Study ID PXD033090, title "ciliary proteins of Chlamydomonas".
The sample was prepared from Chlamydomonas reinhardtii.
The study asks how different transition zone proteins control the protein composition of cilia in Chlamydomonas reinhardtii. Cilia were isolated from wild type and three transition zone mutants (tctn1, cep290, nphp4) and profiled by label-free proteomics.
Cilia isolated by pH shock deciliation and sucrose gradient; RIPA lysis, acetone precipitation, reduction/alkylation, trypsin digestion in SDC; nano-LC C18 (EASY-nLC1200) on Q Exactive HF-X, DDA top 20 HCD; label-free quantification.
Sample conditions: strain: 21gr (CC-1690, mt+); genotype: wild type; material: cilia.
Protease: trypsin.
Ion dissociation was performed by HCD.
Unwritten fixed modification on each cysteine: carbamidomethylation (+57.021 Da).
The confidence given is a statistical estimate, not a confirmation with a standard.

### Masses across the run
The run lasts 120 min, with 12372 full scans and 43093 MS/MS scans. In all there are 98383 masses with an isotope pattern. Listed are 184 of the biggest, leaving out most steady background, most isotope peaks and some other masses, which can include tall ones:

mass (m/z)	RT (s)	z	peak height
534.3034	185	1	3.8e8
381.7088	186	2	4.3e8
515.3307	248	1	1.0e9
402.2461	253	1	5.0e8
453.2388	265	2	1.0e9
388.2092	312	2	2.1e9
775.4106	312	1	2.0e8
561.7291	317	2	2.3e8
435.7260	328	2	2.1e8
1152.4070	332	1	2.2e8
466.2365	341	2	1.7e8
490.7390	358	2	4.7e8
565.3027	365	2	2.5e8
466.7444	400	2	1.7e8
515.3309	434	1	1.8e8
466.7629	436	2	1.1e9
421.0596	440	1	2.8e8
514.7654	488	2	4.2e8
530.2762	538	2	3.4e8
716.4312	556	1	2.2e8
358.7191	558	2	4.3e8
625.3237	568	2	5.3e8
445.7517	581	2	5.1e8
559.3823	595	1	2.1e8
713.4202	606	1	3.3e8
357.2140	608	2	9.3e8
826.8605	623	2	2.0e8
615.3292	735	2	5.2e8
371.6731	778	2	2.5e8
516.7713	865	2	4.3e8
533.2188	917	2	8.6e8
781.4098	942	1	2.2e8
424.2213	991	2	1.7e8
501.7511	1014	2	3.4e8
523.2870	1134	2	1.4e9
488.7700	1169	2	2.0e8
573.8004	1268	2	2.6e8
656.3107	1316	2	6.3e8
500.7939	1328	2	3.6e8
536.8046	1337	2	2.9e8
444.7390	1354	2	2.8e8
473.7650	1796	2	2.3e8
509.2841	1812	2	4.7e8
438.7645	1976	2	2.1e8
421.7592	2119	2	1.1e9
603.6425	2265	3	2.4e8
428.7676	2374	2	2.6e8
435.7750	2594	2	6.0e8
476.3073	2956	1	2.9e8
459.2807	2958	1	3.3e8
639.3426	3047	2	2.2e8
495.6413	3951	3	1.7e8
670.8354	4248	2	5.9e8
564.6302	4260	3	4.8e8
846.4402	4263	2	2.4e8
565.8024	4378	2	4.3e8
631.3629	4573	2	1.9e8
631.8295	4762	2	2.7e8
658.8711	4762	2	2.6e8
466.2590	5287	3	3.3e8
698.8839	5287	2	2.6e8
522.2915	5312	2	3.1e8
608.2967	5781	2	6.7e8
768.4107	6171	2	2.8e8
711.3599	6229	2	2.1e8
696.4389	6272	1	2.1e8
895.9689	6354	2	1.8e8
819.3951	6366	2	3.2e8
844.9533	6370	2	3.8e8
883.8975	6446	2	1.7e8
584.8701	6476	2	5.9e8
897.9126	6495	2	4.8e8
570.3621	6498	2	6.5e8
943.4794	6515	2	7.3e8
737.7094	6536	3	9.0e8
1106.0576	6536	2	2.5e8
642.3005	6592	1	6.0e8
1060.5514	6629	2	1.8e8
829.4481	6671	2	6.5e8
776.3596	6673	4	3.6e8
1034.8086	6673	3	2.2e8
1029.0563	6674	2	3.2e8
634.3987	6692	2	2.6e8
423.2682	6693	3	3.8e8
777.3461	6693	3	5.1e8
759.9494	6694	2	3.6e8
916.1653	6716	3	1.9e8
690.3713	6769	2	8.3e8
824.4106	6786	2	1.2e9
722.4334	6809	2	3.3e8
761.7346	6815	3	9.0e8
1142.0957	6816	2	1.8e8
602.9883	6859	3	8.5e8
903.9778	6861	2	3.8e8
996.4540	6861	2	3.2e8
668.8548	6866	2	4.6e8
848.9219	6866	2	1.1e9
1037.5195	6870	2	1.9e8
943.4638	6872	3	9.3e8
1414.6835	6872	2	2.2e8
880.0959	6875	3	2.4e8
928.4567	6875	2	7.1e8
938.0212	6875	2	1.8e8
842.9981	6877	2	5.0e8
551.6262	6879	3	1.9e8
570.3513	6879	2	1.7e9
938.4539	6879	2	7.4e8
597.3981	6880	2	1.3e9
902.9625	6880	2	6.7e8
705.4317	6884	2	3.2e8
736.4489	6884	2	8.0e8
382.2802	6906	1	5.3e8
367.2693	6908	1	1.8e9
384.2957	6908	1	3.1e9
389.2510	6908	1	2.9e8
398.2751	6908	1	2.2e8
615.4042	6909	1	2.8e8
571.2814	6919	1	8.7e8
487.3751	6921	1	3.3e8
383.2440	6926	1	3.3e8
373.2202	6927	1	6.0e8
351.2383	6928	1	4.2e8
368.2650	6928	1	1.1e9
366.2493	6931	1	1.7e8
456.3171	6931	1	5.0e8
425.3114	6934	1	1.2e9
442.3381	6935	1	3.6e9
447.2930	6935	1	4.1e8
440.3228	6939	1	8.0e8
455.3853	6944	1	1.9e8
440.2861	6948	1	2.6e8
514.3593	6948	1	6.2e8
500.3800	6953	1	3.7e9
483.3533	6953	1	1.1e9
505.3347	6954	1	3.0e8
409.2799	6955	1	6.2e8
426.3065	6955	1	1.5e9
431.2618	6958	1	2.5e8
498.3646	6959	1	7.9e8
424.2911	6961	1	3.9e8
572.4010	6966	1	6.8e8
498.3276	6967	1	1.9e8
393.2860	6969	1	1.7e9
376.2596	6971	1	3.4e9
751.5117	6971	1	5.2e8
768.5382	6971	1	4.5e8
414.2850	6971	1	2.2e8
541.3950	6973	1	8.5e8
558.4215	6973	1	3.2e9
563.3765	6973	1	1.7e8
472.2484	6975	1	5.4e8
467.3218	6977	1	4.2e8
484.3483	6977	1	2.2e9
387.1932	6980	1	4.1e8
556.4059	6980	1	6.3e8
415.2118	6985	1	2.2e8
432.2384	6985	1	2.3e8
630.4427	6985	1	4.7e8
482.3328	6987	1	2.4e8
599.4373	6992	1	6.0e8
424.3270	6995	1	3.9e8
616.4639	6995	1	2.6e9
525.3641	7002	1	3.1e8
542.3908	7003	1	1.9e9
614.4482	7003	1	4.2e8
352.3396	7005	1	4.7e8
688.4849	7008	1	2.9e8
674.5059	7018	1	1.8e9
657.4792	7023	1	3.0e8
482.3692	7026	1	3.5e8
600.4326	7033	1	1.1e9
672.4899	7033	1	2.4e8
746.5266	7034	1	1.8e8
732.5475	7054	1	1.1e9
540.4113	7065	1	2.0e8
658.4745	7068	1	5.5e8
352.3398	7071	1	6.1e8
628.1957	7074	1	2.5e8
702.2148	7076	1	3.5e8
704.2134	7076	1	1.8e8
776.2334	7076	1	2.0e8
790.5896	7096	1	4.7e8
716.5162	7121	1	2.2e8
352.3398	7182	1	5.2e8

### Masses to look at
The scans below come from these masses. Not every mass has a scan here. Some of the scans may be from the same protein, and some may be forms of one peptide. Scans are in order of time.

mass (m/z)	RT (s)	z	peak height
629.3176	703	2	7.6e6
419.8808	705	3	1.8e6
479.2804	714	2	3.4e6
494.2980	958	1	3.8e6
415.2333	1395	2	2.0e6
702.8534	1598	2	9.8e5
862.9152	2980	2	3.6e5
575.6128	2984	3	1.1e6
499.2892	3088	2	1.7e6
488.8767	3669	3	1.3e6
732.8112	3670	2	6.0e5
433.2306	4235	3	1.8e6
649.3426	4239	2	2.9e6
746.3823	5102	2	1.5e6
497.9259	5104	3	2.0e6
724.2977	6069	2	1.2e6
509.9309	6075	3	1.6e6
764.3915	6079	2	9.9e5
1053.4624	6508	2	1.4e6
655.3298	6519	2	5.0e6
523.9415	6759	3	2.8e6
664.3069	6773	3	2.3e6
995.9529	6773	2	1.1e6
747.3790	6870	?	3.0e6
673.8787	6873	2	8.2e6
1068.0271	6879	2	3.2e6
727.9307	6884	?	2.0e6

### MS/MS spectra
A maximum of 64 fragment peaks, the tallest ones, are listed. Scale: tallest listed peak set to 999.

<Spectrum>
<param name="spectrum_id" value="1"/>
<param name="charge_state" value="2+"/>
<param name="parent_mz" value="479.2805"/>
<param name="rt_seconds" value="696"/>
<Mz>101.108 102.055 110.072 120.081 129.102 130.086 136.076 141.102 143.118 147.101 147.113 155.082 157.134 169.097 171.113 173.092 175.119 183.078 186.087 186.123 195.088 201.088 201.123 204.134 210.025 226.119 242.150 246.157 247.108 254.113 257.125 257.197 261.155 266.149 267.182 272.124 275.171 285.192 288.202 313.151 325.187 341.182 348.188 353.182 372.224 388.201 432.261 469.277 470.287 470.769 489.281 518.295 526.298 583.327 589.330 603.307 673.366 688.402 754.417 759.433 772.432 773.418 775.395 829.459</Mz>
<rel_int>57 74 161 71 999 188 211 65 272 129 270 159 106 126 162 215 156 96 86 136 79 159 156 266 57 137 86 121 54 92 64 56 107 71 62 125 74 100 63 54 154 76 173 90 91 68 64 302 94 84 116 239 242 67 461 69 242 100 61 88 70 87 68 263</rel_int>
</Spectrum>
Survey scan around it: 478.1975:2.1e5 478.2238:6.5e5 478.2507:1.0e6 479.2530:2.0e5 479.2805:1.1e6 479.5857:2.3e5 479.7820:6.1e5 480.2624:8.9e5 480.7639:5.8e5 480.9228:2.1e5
Interpretation: KGVFGPPAGK
Posterior probability: 99%
From: Uncharacterized protein (CHLRE_09g392282v5, A0A2K3DE97)
Ions assigned: 147.113 (y1); 204.134 (y2); 275.171 (y3); 372.224 (y4); 469.277 (y5); 526.298 (y6); 673.366 (y7); 772.432 (y8); 829.459 (y9); 186.123 (b2); 285.192 (b3); 432.261 (b4); 489.281 (b5); 754.417 (b8); 129.102 (y1-H2O); 130.086 (y1-NH3); 169.097 (b2-NH3); 267.182 (b3-H2O); 101.108 (a1); 257.197 (a3); 470.769 (prec-NH3++); 226.119 (internal-PAG); 266.149 (internal-PPA); 120.081 (F immonium)
Likely interfering peptide: EAAVAGLSNK (2+, m/z 480.26): 201.088 (b2); 261.155 (y2); 272.124 (b3); 348.188 (y3); 518.295 (y5); 589.330 (y6); 688.402 (y7); 759.433 (y8)

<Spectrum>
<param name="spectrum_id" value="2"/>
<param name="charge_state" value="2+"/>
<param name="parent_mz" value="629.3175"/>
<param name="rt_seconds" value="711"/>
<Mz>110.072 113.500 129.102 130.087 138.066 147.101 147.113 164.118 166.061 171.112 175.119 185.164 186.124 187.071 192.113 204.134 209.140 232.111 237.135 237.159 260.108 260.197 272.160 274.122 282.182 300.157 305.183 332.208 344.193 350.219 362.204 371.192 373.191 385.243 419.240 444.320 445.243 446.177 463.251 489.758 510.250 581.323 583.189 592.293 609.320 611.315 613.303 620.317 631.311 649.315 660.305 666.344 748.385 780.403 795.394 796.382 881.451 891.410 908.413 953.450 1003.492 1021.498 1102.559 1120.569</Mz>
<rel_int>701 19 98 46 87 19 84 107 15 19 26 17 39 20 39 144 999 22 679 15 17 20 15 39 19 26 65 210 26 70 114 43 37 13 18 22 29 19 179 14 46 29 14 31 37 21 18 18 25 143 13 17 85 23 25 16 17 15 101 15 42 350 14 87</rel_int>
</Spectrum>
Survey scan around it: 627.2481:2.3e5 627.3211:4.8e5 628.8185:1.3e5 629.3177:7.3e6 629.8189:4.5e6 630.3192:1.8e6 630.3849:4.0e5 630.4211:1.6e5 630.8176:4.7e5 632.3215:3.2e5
Interpretation: HVLCVGETGTGK
Posterior probability: 99%
From: Uncharacterized protein (CHLRE_09g392282v5, A0A2K3DE97)
Ions assigned: 147.113 (y1); 204.134 (y2); 305.183 (y3); 362.204 (y4); 463.251 (y5); 592.293 (y6); 649.315 (y7); 748.385 (y8); 908.413 (y9); 1021.498 (y10); 1120.569 (y11); 237.135 (b2); 350.219 (b3); 510.250 (b4); 609.320 (b5); 666.344 (b6); 953.450 (b9); 129.102 (y1-H2O); 130.087 (y1-NH3); 186.124 (y2-H2O); 344.193 (y4-H2O); 445.243 (y5-H2O); 631.311 (y7-H2O); 1003.492 (y10-H2O); 1102.559 (y11-H2O); 332.208 (b3-H2O); 209.140 (a2); 581.323 (a5); 620.317 (prec-H2O++); 187.071 (internal-GE); 232.111 (internal-CV-CO); 260.108 (internal-CV); 274.122 (internal-LC); 373.191 (internal-VLC); 110.072 (H immonium)

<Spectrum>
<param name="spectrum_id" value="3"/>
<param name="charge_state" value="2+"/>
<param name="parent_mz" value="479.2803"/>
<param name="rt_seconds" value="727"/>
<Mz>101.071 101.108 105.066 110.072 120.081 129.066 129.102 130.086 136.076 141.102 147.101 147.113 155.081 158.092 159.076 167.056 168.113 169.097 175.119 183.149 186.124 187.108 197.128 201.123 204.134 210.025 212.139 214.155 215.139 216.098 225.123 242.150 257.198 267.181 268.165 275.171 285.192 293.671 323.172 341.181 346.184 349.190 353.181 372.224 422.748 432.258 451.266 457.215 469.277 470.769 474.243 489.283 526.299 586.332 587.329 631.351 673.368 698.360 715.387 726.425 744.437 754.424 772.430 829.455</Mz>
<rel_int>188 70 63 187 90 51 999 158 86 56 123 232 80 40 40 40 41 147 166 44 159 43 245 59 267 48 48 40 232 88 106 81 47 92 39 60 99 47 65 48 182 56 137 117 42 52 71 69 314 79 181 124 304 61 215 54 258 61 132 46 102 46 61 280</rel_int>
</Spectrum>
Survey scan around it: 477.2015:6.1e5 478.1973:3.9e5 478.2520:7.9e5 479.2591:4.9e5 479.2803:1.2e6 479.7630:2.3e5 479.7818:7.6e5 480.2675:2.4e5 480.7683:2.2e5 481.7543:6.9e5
The same precursor as scan 1. Shared peaks include scan 1's y2, y3, y4, y5, y6, y7, y8 and y9.
Interpretation: KGVFGPPAGK
Posterior probability: 99%
From: Uncharacterized protein (CHLRE_09g392282v5, A0A2K3DE97)
Ions assigned: 147.113 (y1); 204.134 (y2); 275.171 (y3); 372.224 (y4); 469.277 (y5); 526.299 (y6); 673.368 (y7); 772.430 (y8); 829.455 (y9); 186.124 (b2); 285.192 (b3); 432.258 (b4); 489.283 (b5); 586.332 (b6); 293.671 (b6++); 754.424 (b8); 129.102 (y1-H2O); 130.086 (y1-NH3); 187.108 (y2-NH3); 168.113 (b2-H2O); 169.097 (b2-NH3); 267.181 (b3-H2O); 268.165 (b3-NH3); 101.108 (a1); 257.198 (a3); 726.425 (a8); 470.769 (prec-NH3++); 101.071 (internal-AG-CO); 129.066 (internal-AG); 155.081 (internal-GP); 323.172 (internal-GPPA); 120.081 (F immonium)

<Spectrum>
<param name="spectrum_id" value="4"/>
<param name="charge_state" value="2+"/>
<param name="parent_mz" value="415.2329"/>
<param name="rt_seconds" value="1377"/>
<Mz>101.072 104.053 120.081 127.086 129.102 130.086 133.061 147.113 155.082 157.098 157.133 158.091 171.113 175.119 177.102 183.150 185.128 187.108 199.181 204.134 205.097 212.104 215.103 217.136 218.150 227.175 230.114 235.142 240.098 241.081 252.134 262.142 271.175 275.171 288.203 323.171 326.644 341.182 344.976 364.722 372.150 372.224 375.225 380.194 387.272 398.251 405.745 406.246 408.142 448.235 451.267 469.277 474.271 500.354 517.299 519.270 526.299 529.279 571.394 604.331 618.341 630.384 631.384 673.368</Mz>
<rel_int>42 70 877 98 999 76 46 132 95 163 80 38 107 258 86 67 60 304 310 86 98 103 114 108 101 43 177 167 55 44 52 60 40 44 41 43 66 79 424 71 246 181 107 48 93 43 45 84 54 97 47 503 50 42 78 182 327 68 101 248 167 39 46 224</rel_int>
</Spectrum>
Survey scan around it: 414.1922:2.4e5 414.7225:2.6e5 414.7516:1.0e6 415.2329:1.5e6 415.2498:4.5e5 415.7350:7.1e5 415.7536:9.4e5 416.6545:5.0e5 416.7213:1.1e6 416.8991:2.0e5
Relative to scan 3, this peptide measures about 128.09 Da lighter. Recurring here: scan 3's y1, y2, y3, y4, y5, y6 and y7. Shifted by that mass: that scan's b3 to 157.098 (b2 here).
Interpretation: GVFGPPAGK
Posterior probability: 99%
From: Uncharacterized protein (CHLRE_09g392282v5, A0A2K3DE97)
Ions assigned: 147.113 (y1); 204.134 (y2); 275.171 (y3); 372.224 (y4); 469.277 (y5); 235.142 (y5++); 526.299 (y6); 673.368 (y7); 157.098 (b2); 130.086 (y1-NH3); 187.108 (y2-NH3); 129.102 (a2); 127.086 (internal-GP-CO); 155.082 (internal-GP); 177.102 (internal-FG-CO); 205.097 (internal-FG); 252.134 (internal-GPP); 323.171 (internal-GPPA); 120.081 (F immonium)

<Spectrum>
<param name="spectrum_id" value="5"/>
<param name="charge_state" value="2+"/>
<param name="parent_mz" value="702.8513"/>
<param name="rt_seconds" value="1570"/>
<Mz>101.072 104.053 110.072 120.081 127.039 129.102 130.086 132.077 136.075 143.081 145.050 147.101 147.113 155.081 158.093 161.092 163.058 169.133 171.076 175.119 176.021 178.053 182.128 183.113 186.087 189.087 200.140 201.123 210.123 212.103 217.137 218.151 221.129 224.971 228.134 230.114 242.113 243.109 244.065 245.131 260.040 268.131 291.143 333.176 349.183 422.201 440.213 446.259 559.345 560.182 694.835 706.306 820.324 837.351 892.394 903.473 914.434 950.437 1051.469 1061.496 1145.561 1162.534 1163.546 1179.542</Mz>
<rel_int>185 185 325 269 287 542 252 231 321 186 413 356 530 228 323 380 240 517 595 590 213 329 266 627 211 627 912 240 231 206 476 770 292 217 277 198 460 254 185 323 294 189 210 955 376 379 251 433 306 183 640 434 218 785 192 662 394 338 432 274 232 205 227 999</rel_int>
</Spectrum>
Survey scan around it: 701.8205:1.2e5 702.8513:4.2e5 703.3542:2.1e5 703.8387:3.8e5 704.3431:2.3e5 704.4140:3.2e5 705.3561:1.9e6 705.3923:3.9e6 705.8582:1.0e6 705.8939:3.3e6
Interpretation: TSANQTQDIIDAK
Posterior probability: 99%
From: Uncharacterized protein (CHLRE_09g392282v5, A0A2K3DE97)
Ions assigned: 147.113 (y1); 218.151 (y2); 333.176 (y3); 446.259 (y4); 559.345 (y5); 903.473 (y8); 1145.561 (y10); 189.087 (b2); 129.102 (y1-H2O); 130.086 (y1-NH3); 200.140 (y2-H2O); 201.123 (y2-NH3); 171.076 (b2-H2O); 242.113 (b3-H2O); 161.092 (a2); 101.072 (Q immonium)

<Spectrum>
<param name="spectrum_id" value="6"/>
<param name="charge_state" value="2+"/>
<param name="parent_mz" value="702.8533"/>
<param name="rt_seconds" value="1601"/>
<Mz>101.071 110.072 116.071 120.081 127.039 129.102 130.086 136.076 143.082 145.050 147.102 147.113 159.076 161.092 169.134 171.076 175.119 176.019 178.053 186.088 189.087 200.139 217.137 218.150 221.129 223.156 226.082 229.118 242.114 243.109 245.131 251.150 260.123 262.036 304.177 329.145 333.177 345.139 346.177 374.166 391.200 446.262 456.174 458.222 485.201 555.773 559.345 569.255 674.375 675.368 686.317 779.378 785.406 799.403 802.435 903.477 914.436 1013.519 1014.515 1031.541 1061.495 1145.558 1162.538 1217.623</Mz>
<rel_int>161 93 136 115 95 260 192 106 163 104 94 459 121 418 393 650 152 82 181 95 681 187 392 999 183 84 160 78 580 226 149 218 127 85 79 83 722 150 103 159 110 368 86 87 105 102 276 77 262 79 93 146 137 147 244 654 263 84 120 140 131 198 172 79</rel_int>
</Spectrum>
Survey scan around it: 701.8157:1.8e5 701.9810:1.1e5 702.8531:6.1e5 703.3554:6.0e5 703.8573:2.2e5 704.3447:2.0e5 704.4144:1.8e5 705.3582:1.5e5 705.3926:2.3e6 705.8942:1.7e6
The same precursor as scan 5. The peaks in common include scan 5's b2, y1, y2, y3, y4, y5 and y8.
Interpretation: TSANQTQDIIDAK
Posterior probability: 99%
From: Uncharacterized protein (CHLRE_09g392282v5, A0A2K3DE97)
Ions assigned: 147.113 (y1); 218.150 (y2); 333.177 (y3); 446.262 (y4); 559.345 (y5); 674.375 (y6); 802.435 (y7); 903.477 (y8); 1031.541 (y9); 189.087 (b2); 260.123 (b3); 374.166 (b4); 129.102 (y1-H2O); 130.086 (y1-NH3); 200.139 (y2-H2O); 785.406 (y7-NH3); 1013.519 (y9-H2O); 1014.515 (y9-NH3); 171.076 (b2-H2O); 242.114 (b3-H2O); 485.201 (b5-NH3); 161.092 (a2); 159.076 (internal-SA); 186.088 (internal-AN); 229.118 (internal-DI); 243.109 (internal-NQ); 345.139 (internal-TQD); 458.222 (internal-TQDI); 101.071 (Q immonium)

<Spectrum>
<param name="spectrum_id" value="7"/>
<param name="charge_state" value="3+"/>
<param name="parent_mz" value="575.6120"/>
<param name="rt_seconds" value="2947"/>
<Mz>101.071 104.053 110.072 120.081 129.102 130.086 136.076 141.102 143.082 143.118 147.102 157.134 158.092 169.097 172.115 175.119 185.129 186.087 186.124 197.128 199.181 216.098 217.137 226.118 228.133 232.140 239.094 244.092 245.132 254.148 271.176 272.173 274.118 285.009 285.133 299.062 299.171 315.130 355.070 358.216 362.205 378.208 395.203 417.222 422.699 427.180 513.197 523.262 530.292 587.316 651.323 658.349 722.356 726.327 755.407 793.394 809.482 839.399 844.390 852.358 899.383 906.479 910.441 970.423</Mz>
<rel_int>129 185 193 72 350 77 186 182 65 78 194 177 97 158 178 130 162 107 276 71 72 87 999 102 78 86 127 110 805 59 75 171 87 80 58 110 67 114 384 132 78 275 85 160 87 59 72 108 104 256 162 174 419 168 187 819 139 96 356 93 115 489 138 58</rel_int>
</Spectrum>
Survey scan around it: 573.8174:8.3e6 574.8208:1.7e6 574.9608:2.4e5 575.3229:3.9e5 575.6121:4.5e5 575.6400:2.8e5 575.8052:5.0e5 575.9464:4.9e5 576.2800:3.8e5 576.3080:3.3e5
Interpretation: SAMHMNLGGAPAGPAGTGK
Posterior probability: 90%
From: Uncharacterized protein (CHLRE_09g392282v5, A0A2K3DE97)
Ions assigned: 362.205 (y4); 530.292 (y6); 587.316 (y7); 658.349 (y8); 755.407 (y9); 378.208 (y9++); 427.180 (b4); 899.383 (b9); 970.423 (b10); 129.102 (y1-H2O); 130.086 (y1-NH3); 186.124 (y2-H2O); 104.053 (M immonium); 110.072 (H immonium)

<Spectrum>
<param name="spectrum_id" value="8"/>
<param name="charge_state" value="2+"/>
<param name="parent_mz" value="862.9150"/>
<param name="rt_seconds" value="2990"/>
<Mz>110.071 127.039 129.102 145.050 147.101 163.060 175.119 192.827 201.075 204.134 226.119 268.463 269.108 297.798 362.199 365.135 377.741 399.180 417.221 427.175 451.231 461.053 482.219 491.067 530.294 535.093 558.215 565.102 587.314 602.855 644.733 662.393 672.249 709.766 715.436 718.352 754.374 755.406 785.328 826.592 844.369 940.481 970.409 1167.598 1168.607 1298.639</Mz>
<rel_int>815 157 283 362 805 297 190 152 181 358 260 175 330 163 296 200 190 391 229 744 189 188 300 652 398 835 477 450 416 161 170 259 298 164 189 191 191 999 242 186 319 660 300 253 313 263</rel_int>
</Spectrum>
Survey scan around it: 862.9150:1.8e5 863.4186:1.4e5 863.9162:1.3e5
The same neutral mass as scan 7, in a different charge state. Shared peaks include scan 7's b4, b10, y4, y6, y7 and y9.
Interpretation: SAMHMNLGGAPAGPAGTGK
Posterior probability: 99%
From: Uncharacterized protein (CHLRE_09g392282v5, A0A2K3DE97)
Ions assigned: 204.134 (y2); 362.199 (y4); 530.294 (y6); 587.314 (y7); 755.406 (y9); 940.481 (y12); 1167.598 (y14); 1298.639 (y15); 718.352 (y16++); 427.175 (b4); 558.215 (b5); 672.249 (b6); 785.328 (b7); 970.409 (b10); 129.102 (y1-H2O); 399.180 (a4); 226.119 (internal-GAP); 110.071 (H immonium); 1168.607 (y14 isotope)

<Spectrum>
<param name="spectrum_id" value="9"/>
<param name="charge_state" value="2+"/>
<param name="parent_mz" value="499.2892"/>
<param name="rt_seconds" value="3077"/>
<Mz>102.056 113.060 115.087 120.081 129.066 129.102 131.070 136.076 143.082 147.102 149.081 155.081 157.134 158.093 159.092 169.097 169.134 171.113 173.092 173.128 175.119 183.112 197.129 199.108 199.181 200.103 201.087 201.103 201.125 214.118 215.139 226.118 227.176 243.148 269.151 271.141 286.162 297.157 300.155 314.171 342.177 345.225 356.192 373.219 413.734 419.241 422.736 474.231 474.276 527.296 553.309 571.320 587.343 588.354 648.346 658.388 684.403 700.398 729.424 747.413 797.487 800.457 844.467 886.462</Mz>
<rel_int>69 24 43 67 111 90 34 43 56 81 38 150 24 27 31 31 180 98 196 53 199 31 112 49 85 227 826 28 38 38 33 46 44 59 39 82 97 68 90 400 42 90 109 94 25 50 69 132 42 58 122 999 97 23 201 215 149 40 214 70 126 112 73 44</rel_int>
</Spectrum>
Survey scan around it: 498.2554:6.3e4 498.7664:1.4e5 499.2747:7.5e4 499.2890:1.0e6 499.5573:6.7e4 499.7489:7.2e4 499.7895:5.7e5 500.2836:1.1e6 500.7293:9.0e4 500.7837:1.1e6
Interpretation: AELLPTPTR
Posterior probability: 99%
From: Uncharacterized protein (CHLRE_09g392282v5, A0A2K3DE97)
Ions assigned: 175.119 (y1); 373.219 (y3); 571.320 (y5); 286.162 (y5++); 684.403 (y6); 797.487 (y7); 201.087 (b2); 314.171 (b3); 158.093 (y1-NH3); 356.192 (y3-NH3); 553.309 (y5-H2O); 173.092 (a2); 171.113 (internal-PT-CO); 199.108 (internal-PT); 199.181 (internal-LL-CO); 227.176 (internal-LL); 300.155 (internal-TPT); 102.056 (E immonium)

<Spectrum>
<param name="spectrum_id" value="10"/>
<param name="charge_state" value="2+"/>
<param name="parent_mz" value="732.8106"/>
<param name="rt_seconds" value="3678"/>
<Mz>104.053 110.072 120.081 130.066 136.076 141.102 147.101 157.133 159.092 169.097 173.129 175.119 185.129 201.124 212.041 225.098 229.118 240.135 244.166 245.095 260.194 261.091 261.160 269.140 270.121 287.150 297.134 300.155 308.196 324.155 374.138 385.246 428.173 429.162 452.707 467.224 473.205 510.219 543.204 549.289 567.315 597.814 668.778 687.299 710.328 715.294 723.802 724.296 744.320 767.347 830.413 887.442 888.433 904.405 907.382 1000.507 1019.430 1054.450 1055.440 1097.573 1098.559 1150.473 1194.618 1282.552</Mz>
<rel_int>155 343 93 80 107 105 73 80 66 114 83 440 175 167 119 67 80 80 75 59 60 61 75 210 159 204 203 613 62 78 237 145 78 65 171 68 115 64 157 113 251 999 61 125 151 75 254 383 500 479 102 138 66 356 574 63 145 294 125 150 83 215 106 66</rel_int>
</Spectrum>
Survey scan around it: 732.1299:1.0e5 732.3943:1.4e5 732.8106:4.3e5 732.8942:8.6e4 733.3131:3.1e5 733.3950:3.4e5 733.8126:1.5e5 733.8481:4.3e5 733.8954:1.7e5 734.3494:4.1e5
Interpretation: QWMDHGGWYER
Posterior probability: 99%
From: Uncharacterized protein (CHLRE_09g392282v5, A0A2K3DE97)
Ions assigned: 175.119 (y1); 467.224 (y3); 710.328 (y5); 767.347 (y6); 904.405 (y7); 452.707 (y7++); 1019.430 (y8); 510.219 (y8++); 1150.473 (y9); 668.778 (y10++); 297.134 (b2-H2O); 428.173 (b3-H2O); 429.162 (b3-NH3); 543.204 (b4-H2O); 287.150 (a2); 723.802 (prec-H2O++); 724.296 (prec-NH3++); 104.053 (M immonium); 110.072 (H immonium); 136.076 (Y immonium); 159.092 (W immonium)

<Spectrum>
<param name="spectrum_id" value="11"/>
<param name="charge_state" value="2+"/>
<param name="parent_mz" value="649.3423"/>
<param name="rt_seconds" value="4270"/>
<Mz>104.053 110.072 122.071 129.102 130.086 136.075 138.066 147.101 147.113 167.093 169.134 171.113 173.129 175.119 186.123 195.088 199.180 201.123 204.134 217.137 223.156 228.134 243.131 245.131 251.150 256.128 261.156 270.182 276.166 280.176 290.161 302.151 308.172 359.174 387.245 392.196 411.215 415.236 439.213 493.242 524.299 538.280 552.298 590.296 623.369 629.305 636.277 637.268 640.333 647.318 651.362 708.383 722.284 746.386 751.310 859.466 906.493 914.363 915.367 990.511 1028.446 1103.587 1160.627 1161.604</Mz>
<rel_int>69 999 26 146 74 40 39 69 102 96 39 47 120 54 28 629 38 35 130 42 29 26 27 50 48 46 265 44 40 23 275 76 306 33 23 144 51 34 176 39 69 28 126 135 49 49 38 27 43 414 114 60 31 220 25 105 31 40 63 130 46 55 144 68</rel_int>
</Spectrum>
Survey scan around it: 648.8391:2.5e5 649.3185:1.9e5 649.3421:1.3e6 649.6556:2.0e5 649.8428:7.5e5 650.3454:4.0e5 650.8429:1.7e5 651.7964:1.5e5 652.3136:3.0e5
Interpretation: HGLMLVGPTMGGK
Posterior probability: 99%
From: Uncharacterized protein (CHLRE_09g392282v5, A0A2K3DE97)
Ions assigned: 147.113 (y1); 204.134 (y2); 261.156 (y3); 392.196 (y4); 493.242 (y5); 590.296 (y6); 647.318 (y7); 746.386 (y8); 859.466 (y9); 990.511 (y10); 1103.587 (y11); 1160.627 (y12); 195.088 (b2); 308.172 (b3); 439.213 (b4); 552.298 (b5); 651.362 (b6); 708.383 (b7); 906.493 (b9); 129.102 (y1-H2O); 130.086 (y1-NH3); 186.123 (y2-H2O); 629.305 (y7-H2O); 290.161 (b3-H2O); 167.093 (a2); 280.176 (a3); 411.215 (a4); 524.299 (a5); 623.369 (a6); 640.333 (prec-H2O++); 171.113 (internal-GL); 217.137 (internal-LM-CO); 245.131 (internal-LM); 256.128 (internal-GPT); 270.182 (internal-LVG); 302.151 (internal-GLM); 415.236 (internal-GLML); 104.053 (M immonium); 110.072 (H immonium)

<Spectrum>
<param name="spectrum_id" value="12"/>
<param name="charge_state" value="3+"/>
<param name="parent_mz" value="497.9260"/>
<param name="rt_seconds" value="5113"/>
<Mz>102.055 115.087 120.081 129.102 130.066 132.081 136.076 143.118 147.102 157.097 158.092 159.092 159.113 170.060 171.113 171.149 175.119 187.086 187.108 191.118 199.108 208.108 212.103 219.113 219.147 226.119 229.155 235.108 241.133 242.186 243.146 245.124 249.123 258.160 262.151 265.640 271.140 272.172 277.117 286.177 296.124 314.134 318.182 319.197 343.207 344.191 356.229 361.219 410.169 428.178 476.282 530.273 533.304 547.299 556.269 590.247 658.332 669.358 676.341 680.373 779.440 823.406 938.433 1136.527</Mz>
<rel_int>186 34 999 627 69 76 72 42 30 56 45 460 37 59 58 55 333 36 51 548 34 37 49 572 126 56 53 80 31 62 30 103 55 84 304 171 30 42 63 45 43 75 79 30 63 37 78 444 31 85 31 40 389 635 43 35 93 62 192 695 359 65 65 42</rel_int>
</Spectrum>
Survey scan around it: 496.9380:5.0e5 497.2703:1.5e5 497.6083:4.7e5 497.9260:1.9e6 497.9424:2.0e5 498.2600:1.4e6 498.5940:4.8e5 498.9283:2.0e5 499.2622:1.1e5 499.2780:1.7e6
Interpretation: IKNPTDFEWVSR
Posterior probability: 99%
From: Uncharacterized protein (CHLRE_09g392282v5, A0A2K3DE97)
Ions assigned: 175.119 (y1); 262.151 (y2); 361.219 (y3); 547.299 (y4); 676.341 (y5); 823.406 (y6); 938.433 (y7); 1136.527 (y9); 242.186 (b2); 356.229 (b3); 669.358 (b6); 158.092 (y1-NH3); 245.124 (y2-NH3); 343.207 (y3-H2O); 344.191 (y3-NH3); 530.273 (y4-NH3); 265.640 (y4-NH3++); 658.332 (y5-H2O); 159.113 (internal-VS-CO); 171.113 (internal-PT-CO); 187.108 (internal-VS); 199.108 (internal-PT); 212.103 (internal-NP); 243.146 (internal-KN); 249.123 (internal-FE-CO); 277.117 (internal-FE); 296.124 (internal-PTD-H2O); 314.134 (internal-PTD); 428.178 (internal-NPTD); 590.247 (internal-PTDFE); 102.055 (E immonium); 120.081 (F immonium); 159.092 (W immonium)

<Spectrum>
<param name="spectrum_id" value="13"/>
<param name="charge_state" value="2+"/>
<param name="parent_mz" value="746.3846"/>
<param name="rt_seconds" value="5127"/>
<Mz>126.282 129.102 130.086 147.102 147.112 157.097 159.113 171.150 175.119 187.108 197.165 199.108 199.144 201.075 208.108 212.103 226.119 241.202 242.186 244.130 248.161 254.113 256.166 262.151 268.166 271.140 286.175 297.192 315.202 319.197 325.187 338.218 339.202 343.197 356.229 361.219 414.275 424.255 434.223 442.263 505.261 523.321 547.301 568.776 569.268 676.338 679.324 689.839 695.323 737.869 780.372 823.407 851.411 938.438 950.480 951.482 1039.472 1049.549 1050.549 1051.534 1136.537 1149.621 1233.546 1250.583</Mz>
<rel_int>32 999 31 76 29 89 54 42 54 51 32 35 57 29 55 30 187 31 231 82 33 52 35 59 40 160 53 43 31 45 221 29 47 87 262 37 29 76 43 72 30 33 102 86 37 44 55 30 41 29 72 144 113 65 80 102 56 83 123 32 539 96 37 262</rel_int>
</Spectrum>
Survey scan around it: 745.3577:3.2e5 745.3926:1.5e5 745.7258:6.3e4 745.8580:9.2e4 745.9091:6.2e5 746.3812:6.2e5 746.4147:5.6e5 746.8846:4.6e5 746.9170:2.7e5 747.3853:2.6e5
The same neutral mass as scan 12, in a different charge state and at about the same time. The peaks in common include scan 12's y1, y2, y3, y4, y5, y6, y7 and y9.
Interpretation: IKNPTDFEWVSR
Posterior probability: 99%
From: Uncharacterized protein (CHLRE_09g392282v5, A0A2K3DE97)
Ions assigned: 175.119 (y1); 262.151 (y2); 361.219 (y3); 547.301 (y4); 676.338 (y5); 823.407 (y6); 938.438 (y7); 1039.472 (y8); 1136.537 (y9); 568.776 (y9++); 1250.583 (y10); 689.839 (y11++); 242.186 (b2); 356.229 (b3); 1233.546 (y10-NH3); 338.218 (b3-H2O); 339.202 (b3-NH3); 737.869 (prec-NH3++)
Likely interfering peptide: GVSVVVVATSSADATK (2+, m/z 745.91): 147.112 (y1); 157.097 (b2); 244.130 (b3); 248.161 (y2); 319.197 (y3); 343.197 (b4); 434.223 (y4); 442.263 (b5); 505.261 (y5); 679.324 (y7); 780.372 (y8); 851.411 (y9); 950.480 (y10); 1049.549 (y11)

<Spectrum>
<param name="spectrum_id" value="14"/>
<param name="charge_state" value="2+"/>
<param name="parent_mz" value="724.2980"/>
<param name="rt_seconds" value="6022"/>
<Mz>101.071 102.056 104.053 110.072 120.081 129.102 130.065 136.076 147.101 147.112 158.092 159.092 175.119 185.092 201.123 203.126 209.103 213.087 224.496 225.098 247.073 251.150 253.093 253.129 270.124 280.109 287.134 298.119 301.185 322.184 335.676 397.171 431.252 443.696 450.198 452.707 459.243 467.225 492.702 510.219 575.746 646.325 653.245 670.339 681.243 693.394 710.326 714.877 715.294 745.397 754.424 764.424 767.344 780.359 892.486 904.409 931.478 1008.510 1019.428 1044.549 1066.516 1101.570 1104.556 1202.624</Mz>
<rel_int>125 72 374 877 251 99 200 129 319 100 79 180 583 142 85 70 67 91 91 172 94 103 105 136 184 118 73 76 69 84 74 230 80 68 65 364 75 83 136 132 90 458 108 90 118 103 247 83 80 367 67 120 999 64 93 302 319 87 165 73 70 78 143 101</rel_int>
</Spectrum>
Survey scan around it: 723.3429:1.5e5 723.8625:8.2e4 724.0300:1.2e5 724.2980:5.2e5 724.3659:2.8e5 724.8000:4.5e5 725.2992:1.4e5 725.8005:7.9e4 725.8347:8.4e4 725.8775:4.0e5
Relative to scan 10, the neutral mass is about 17.03 Da lighter. The peaks in common include scan 10's y1, y3, y5, y6, y7, y7++, y8 and y8++.
Interpretation: (-17.03)-QWMDHGGWYER
Posterior probability: 99%
From: Uncharacterized protein (CHLRE_09g392282v5, A0A2K3DE97)
Ions assigned: 175.119 (y1); 467.225 (y3); 710.326 (y5); 767.344 (y6); 904.409 (y7); 452.707 (y7++); 1019.428 (y8); 510.219 (y8++); 575.746 (y9++); 298.119 (b2); 681.243 (b5); 158.092 (y1-NH3); 287.134 (y2-NH3); 450.198 (y3-NH3); 280.109 (b2-H2O); 270.124 (a2); 715.294 (prec-H2O++); 225.098 (internal-DH-CO); 247.073 (internal-MD); 253.093 (internal-DH); 101.071 (Q immonium); 102.056 (E immonium); 104.053 (M immonium); 110.072 (H immonium); 136.076 (Y immonium); 159.092 (W immonium)

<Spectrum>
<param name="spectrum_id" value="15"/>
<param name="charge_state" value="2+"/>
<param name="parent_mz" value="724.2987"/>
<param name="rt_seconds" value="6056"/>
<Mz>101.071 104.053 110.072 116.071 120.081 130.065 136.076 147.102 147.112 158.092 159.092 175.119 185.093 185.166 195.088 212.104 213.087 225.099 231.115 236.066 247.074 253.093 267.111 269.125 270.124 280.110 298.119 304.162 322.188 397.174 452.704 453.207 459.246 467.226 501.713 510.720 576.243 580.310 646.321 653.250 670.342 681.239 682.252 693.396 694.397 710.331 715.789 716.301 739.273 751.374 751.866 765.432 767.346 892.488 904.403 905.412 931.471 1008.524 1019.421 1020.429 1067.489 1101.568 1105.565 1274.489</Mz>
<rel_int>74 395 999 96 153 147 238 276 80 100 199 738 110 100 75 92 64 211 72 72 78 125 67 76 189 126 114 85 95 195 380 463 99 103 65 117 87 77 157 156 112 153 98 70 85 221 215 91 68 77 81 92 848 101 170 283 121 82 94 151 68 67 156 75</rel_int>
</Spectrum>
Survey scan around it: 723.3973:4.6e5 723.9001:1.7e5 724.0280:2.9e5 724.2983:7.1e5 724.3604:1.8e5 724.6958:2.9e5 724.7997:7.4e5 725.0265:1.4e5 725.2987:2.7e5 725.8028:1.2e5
Same precursor as scan 14. The peaks in common include that scan's b5, y1, y3, y5, y6, y7, y7++ and y8.
Interpretation: (-17.03)-QWMDHGGWYER
Posterior probability: 99%
From: Uncharacterized protein (CHLRE_09g392282v5, A0A2K3DE97)
Ions assigned: 175.119 (y1); 304.162 (y2); 467.226 (y3); 710.331 (y5); 767.346 (y6); 904.403 (y7); 452.704 (y7++); 1019.421 (y8); 298.119 (b2); 681.239 (b5); 158.092 (y1-NH3); 501.713 (y8-NH3++); 280.110 (b2-H2O); 270.124 (a2); 653.250 (a5); 715.789 (prec-NH3++); 195.088 (internal-HG); 225.099 (internal-DH-CO); 247.074 (internal-MD); 253.093 (internal-DH); 101.071 (Q immonium); 104.053 (M immonium); 110.072 (H immonium); 136.076 (Y immonium); 159.092 (W immonium)

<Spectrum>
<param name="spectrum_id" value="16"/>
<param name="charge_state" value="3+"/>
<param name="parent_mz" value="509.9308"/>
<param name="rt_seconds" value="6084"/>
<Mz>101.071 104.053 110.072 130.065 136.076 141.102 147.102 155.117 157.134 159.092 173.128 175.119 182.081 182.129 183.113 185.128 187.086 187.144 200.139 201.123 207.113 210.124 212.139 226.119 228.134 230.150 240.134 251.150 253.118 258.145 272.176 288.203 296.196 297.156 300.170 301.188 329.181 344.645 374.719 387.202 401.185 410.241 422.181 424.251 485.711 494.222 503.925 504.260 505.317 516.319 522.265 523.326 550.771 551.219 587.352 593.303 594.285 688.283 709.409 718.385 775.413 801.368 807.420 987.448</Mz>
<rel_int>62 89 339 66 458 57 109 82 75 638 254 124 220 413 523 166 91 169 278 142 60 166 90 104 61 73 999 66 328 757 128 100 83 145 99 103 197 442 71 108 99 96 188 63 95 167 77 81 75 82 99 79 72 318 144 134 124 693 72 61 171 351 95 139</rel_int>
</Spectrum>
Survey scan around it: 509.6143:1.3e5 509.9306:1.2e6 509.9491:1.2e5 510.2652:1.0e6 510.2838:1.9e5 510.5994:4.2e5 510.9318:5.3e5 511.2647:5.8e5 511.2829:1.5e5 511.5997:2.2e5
Interpretation: QVLSLWLHECSR
Posterior probability: 99%
From: Uncharacterized protein (CHLRE_09g392282v5, A0A2K3DE97)
Ions assigned: 175.119 (y1); 422.181 (y3); 551.219 (y4); 688.283 (y5); 344.645 (y5++); 801.368 (y6); 401.185 (y6++); 987.448 (y7); 494.222 (y7++); 550.771 (y8++); 594.285 (y9++); 228.134 (b2); 485.711 (y7-NH3++); 210.124 (b2-H2O); 410.241 (b4-H2O); 523.326 (b5-H2O); 709.409 (b6-H2O); 101.071 (a1); 200.139 (a2); 503.925 (prec-H2O+++); 387.202 (internal-SLW); 110.072 (H immonium); 159.092 (W immonium); 504.260 (prec-H2O+++ isotope)

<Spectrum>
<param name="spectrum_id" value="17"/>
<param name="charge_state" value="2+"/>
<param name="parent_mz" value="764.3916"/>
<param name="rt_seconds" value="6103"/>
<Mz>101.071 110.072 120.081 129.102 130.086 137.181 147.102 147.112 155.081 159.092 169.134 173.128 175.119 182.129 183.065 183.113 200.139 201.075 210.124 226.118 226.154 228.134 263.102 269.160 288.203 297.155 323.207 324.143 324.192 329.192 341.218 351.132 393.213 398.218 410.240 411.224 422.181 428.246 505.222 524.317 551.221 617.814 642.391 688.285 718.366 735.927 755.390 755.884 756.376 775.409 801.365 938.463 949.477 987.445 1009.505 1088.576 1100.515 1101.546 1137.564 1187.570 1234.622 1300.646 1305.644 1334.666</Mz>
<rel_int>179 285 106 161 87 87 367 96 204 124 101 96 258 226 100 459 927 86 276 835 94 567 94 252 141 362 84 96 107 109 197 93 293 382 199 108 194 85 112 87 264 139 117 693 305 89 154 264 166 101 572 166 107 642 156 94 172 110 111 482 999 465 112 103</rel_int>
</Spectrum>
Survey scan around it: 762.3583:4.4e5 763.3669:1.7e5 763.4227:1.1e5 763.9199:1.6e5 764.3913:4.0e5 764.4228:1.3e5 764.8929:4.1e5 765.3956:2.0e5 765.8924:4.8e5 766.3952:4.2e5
Same neutral mass as scan 16, at another charge and at about the same time. Recurring here: that scan's b2, y1, y3, y4, y5, y6 and y7.
Interpretation: QVLSLWLHECSR
Posterior probability: 99%
From: Uncharacterized protein (CHLRE_09g392282v5, A0A2K3DE97)
Ions assigned: 175.119 (y1); 422.181 (y3); 551.221 (y4); 688.285 (y5); 801.365 (y6); 987.445 (y7); 1100.515 (y8); 1187.570 (y9); 1300.646 (y10); 228.134 (b2); 341.218 (b3); 428.246 (b4); 210.124 (b2-H2O); 323.207 (b3-H2O); 324.192 (b3-NH3); 410.240 (b4-H2O); 411.224 (b4-NH3); 1088.576 (b9-H2O); 101.071 (a1); 200.139 (a2); 755.390 (prec-H2O++); 755.884 (prec-NH3++); 110.072 (H immonium); 159.092 (W immonium)

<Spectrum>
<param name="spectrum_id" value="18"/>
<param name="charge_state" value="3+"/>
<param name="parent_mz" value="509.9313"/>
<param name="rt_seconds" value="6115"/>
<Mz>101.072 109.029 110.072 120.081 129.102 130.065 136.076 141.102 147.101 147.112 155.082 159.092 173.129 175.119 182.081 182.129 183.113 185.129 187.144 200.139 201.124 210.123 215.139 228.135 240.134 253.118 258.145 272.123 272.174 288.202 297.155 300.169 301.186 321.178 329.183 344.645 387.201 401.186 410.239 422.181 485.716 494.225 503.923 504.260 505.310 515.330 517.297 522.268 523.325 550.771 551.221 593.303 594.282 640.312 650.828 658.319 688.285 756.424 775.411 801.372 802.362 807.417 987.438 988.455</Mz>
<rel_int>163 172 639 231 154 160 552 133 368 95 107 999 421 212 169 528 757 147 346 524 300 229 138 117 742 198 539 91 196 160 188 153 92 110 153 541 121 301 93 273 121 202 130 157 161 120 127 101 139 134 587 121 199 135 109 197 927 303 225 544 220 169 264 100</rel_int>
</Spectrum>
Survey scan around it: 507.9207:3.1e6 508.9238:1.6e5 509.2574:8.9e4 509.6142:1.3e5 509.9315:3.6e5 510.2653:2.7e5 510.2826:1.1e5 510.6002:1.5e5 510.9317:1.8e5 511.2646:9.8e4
Same precursor as scan 16. The peaks in common include that scan's y5, y5++, y6, y6++, y7, y7++, y8++ and y9++.
Interpretation: QVLSLWLHECSR
Posterior probability: 99%
From: Uncharacterized protein (CHLRE_09g392282v5, A0A2K3DE97)
Ions assigned: 175.119 (y1); 422.181 (y3); 551.221 (y4); 688.285 (y5); 344.645 (y5++); 801.372 (y6); 401.186 (y6++); 987.438 (y7); 494.225 (y7++); 550.771 (y8++); 594.282 (y9++); 650.828 (y10++); 228.135 (b2); 485.716 (y7-NH3++); 210.123 (b2-H2O); 410.239 (b4-H2O); 523.325 (b5-H2O); 101.072 (a1); 200.139 (a2); 503.923 (prec-H2O+++); 504.260 (prec-NH3+++); 173.129 (internal-LS-CO); 183.113 (internal-LS-H2O); 201.124 (internal-LS); 272.174 (internal-LW-CO); 300.169 (internal-LW); 387.201 (internal-SLW); 110.072 (H immonium); 159.092 (W immonium)

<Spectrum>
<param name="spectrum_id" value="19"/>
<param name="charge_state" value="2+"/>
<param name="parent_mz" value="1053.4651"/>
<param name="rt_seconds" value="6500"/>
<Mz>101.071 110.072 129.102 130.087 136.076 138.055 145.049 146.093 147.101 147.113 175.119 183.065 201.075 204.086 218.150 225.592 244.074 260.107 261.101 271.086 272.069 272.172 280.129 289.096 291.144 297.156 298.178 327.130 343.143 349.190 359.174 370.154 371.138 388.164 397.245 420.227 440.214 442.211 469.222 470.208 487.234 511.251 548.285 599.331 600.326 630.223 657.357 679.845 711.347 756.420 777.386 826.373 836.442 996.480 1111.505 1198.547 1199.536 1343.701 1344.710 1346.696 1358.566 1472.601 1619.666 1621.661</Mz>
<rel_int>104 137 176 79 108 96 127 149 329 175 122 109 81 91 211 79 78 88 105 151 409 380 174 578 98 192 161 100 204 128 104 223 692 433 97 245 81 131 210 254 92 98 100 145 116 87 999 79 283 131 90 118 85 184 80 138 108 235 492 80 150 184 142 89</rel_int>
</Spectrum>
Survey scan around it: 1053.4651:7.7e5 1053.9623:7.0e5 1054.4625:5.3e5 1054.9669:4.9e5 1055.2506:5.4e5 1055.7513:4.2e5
Interpretation: QCVVFNCSDGLDYQAMAK
Posterior probability: 99%
From: Uncharacterized protein (CHLRE_09g392282v5, A0A2K3DE97)
Ions assigned: 147.113 (y1); 218.150 (y2); 349.190 (y3); 420.227 (y4); 548.285 (y5); 711.347 (y6); 826.373 (y7); 996.480 (y9); 1111.505 (y10); 1198.547 (y11); 1358.566 (y12); 1472.601 (y13); 1619.666 (y14); 289.096 (b2); 388.164 (b3); 487.234 (b4); 129.102 (y1-H2O); 130.087 (y1-NH3); 271.086 (b2-H2O); 272.069 (b2-NH3); 370.154 (b3-H2O); 371.138 (b3-NH3); 469.222 (b4-H2O); 470.208 (b4-NH3); 101.071 (a1); 261.101 (a2); 260.107 (internal-CV); 359.174 (internal-CVV); 136.076 (Y immonium)

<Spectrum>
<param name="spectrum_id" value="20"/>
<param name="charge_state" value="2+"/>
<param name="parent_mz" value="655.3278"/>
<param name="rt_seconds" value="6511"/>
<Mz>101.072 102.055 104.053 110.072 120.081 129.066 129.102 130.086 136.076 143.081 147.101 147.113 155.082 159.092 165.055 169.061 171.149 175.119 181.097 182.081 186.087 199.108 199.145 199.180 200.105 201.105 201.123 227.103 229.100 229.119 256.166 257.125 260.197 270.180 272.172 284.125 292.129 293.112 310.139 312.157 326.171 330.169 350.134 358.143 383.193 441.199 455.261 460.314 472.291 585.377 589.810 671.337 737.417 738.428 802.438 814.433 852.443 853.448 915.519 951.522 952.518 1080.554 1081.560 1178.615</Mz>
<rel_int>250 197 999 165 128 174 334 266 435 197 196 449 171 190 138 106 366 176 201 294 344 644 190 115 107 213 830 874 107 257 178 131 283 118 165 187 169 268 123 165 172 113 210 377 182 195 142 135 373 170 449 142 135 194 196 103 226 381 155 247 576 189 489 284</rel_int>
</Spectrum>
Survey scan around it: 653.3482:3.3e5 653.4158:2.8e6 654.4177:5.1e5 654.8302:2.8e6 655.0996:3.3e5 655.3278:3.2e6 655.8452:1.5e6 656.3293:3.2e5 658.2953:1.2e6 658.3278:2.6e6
Interpretation: MPEVDYNSLLK as its M+1 isotope
Posterior probability: 90%
From: Uncharacterized protein (CHLRE_09g392282v5, A0A2K3DE97)
Ions assigned: 147.113 (y1); 260.197 (y2); 460.314 (y4); 737.417 (y6); 852.443 (y7); 951.522 (y8); 1080.554 (y9); 229.100 (b2); 358.143 (b3); 129.102 (y1-H2O); 130.086 (y1-NH3); 201.105 (a2); 326.171 (internal-PEV); 441.199 (internal-PEVD); 102.055 (E immonium); 104.053 (M immonium); 136.076 (Y immonium); 853.448 (y7 isotope); 952.518 (y8 isotope); 1081.560 (y9 isotope)

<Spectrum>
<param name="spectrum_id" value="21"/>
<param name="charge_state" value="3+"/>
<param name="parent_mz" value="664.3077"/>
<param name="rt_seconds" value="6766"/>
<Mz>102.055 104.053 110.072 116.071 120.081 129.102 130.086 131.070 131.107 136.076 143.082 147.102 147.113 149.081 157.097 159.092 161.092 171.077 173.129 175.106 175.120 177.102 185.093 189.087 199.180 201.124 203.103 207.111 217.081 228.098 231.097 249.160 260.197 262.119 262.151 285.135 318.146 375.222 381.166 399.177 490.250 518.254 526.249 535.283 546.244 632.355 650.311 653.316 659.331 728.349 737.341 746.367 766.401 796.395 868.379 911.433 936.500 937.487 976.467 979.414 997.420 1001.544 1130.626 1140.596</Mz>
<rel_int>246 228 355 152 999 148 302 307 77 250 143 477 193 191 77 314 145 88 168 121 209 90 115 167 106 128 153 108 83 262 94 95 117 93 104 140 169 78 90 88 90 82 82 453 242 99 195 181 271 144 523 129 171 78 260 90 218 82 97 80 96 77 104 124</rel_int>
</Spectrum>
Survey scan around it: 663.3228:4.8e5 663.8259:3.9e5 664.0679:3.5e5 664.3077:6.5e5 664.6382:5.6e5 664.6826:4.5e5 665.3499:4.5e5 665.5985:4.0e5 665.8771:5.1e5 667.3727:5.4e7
Interpretation: HFNFISFTEMSDSSVSR
Posterior probability: 99%
From: Uncharacterized protein (CHLRE_09g392282v5, A0A2K3DE97)
Ions assigned: 175.120 (y1); 262.151 (y2); 535.283 (y5); 650.311 (y6); 737.341 (y7); 868.379 (y8); 997.420 (y9); 285.135 (b2); 399.177 (b3); 546.244 (b4); 659.331 (b5); 746.367 (b6); 518.254 (y5-NH3); 979.414 (y9-H2O); 381.166 (b3-H2O); 728.349 (b6-H2O); 976.467 (b8-H2O); 173.129 (internal-IS-CO); 201.124 (internal-IS); 203.103 (internal-TE-CO); 231.097 (internal-TE); 262.119 (internal-FN); 102.055 (E immonium); 104.053 (M immonium); 110.072 (H immonium); 120.081 (F immonium)

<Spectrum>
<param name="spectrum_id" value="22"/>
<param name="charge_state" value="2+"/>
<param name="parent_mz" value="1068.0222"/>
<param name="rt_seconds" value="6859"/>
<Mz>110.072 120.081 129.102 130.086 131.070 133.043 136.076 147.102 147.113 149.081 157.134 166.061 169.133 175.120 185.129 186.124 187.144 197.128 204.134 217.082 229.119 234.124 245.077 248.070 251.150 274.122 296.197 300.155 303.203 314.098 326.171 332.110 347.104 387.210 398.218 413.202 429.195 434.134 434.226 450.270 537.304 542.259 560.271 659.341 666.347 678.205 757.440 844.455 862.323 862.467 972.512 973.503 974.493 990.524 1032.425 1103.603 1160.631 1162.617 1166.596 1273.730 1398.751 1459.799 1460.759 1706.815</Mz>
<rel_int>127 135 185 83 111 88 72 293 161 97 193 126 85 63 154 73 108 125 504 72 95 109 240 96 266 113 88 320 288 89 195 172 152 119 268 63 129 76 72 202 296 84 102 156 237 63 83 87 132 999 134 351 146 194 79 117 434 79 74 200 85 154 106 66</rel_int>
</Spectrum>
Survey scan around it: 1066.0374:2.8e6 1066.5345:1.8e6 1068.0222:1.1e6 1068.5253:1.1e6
Interpretation: ALDESCGELGIQPVESFVGK
Posterior probability: 99%
From: Uncharacterized protein (CHLRE_09g392282v5, A0A2K3DE97)
Ions assigned: 147.113 (y1); 204.134 (y2); 303.203 (y3); 450.270 (y4); 537.304 (y5); 666.347 (y6); 862.467 (y8); 990.524 (y9); 1103.603 (y10); 1160.631 (y11); 1273.730 (y12); 185.129 (b2); 300.155 (b3); 429.195 (b4); 862.323 (b8); 1032.425 (b10); 129.102 (y1-H2O); 130.086 (y1-NH3); 186.124 (y2-H2O); 844.455 (y8-H2O); 972.512 (y9-H2O); 973.503 (y9-NH3); 157.134 (a2); 169.133 (internal-PV-CO); 197.128 (internal-PV); 217.082 (internal-ES); 229.119 (internal-LD); 245.077 (internal-DE); 248.070 (internal-SC); 314.098 (internal-DES-H2O); 326.171 (internal-PVE); 332.110 (internal-DES); 347.104 (internal-CGE); 413.202 (internal-PVES); 434.134 (internal-ESCG); 560.271 (internal-PVESF); 659.341 (internal-PVESFV); 120.081 (F immonium); 133.043 (C(cam) immonium)

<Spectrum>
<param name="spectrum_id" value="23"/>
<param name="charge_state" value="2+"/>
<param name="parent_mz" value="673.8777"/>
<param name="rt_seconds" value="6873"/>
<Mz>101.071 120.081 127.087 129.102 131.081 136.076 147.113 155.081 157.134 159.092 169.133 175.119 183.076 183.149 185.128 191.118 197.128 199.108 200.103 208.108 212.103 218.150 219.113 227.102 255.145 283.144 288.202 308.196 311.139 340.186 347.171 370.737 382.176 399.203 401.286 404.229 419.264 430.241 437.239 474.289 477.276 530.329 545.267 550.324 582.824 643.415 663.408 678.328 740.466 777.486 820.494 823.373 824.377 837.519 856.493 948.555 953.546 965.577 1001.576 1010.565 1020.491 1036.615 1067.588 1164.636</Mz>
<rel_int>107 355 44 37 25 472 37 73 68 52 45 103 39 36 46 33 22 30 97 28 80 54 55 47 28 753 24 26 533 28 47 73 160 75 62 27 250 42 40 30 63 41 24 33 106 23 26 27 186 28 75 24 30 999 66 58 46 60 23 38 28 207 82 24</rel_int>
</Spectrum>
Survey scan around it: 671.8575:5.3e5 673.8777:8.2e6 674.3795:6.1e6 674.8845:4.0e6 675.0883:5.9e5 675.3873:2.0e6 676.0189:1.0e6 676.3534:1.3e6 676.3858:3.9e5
Interpretation: YFAQPPIELLR
Posterior probability: 99%
From: Uncharacterized protein (CHLRE_09g392282v5, A0A2K3DE97)
Ions assigned: 175.119 (y1); 288.202 (y2); 401.286 (y3); 530.329 (y4); 643.415 (y5); 740.466 (y6); 370.737 (y6++); 837.519 (y7); 419.264 (y7++); 965.577 (y8); 1036.615 (y9); 311.139 (b2); 382.176 (b3); 820.494 (y7-NH3); 948.555 (y8-NH3); 474.289 (y8-H2O++); 283.144 (a2); 191.118 (internal-FA-CO); 200.103 (internal-AQ); 219.113 (internal-FA); 308.196 (internal-PPI); 340.186 (internal-PIE); 347.171 (internal-FAQ); 437.239 (internal-PPIE); 550.324 (internal-PPIEL); 663.408 (internal-PPIELL); 101.071 (Q immonium); 120.081 (F immonium); 136.076 (Y immonium)

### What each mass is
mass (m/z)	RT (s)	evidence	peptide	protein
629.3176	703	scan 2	HVLCVGETGTGK	Uncharacterized protein (A0A2K3DE97)
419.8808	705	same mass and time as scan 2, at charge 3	HVLCVGETGTGK	Uncharacterized protein (A0A2K3DE97)
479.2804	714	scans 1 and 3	KGVFGPPAGK	Uncharacterized protein (A0A2K3DE97)
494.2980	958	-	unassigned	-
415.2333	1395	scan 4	GVFGPPAGK	Uncharacterized protein (A0A2K3DE97)
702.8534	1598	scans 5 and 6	TSANQTQDIIDAK	Uncharacterized protein (A0A2K3DE97)
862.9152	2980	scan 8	SAMHMNLGGAPAGPAGTGK	Uncharacterized protein (A0A2K3DE97)
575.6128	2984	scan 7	SAMHMNLGGAPAGPAGTGK	Uncharacterized protein (A0A2K3DE97)
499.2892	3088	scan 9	AELLPTPTR	Uncharacterized protein (A0A2K3DE97)
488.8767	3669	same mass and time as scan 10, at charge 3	QWMDHGGWYER	Uncharacterized protein (A0A2K3DE97)
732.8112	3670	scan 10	QWMDHGGWYER	Uncharacterized protein (A0A2K3DE97)
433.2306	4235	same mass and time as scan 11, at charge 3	HGLMLVGPTMGGK	Uncharacterized protein (A0A2K3DE97)
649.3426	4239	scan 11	HGLMLVGPTMGGK	Uncharacterized protein (A0A2K3DE97)
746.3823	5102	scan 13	IKNPTDFEWVSR	Uncharacterized protein (A0A2K3DE97)
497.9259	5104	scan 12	IKNPTDFEWVSR	Uncharacterized protein (A0A2K3DE97)
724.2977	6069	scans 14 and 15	(-17.03)-QWMDHGGWYER	Uncharacterized protein (A0A2K3DE97)
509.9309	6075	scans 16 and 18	QVLSLWLHECSR	Uncharacterized protein (A0A2K3DE97)
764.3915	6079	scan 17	QVLSLWLHECSR	Uncharacterized protein (A0A2K3DE97)
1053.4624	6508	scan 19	QCVVFNCSDGLDYQAMAK	Uncharacterized protein (A0A2K3DE97)
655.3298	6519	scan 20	MPEVDYNSLLK as its M+1 isotope	Uncharacterized protein (A0A2K3DE97)
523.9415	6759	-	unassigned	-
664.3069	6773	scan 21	HFNFISFTEMSDSSVSR	Uncharacterized protein (A0A2K3DE97)
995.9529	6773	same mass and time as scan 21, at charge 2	HFNFISFTEMSDSSVSR	Uncharacterized protein (A0A2K3DE97)
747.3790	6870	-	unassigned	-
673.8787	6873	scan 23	YFAQPPIELLR	Uncharacterized protein (A0A2K3DE97)
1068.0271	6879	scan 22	ALDESCGELGIQPVESFVGK	Uncharacterized protein (A0A2K3DE97)
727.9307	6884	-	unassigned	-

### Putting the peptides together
- Scans 1, 2, 3, 4, 5, 6, 7, 8, 9, 10, 11, 12, 13, 14, 15, 16, 17, 18, 19, 20, 21, 22 and 23: 15 peptides of Uncharacterized protein (CHLRE_09g392282v5, A0A2K3DE97). These scans cover residues 1415-1426, 1473-1491, 1505-1522, 1718-1748, 1760-1772, 2118-2129, 2156-2168, 2174-2183, 2200-2221, 2256-2272, 2310-2318 and 2348-2359 of its 4165 residues.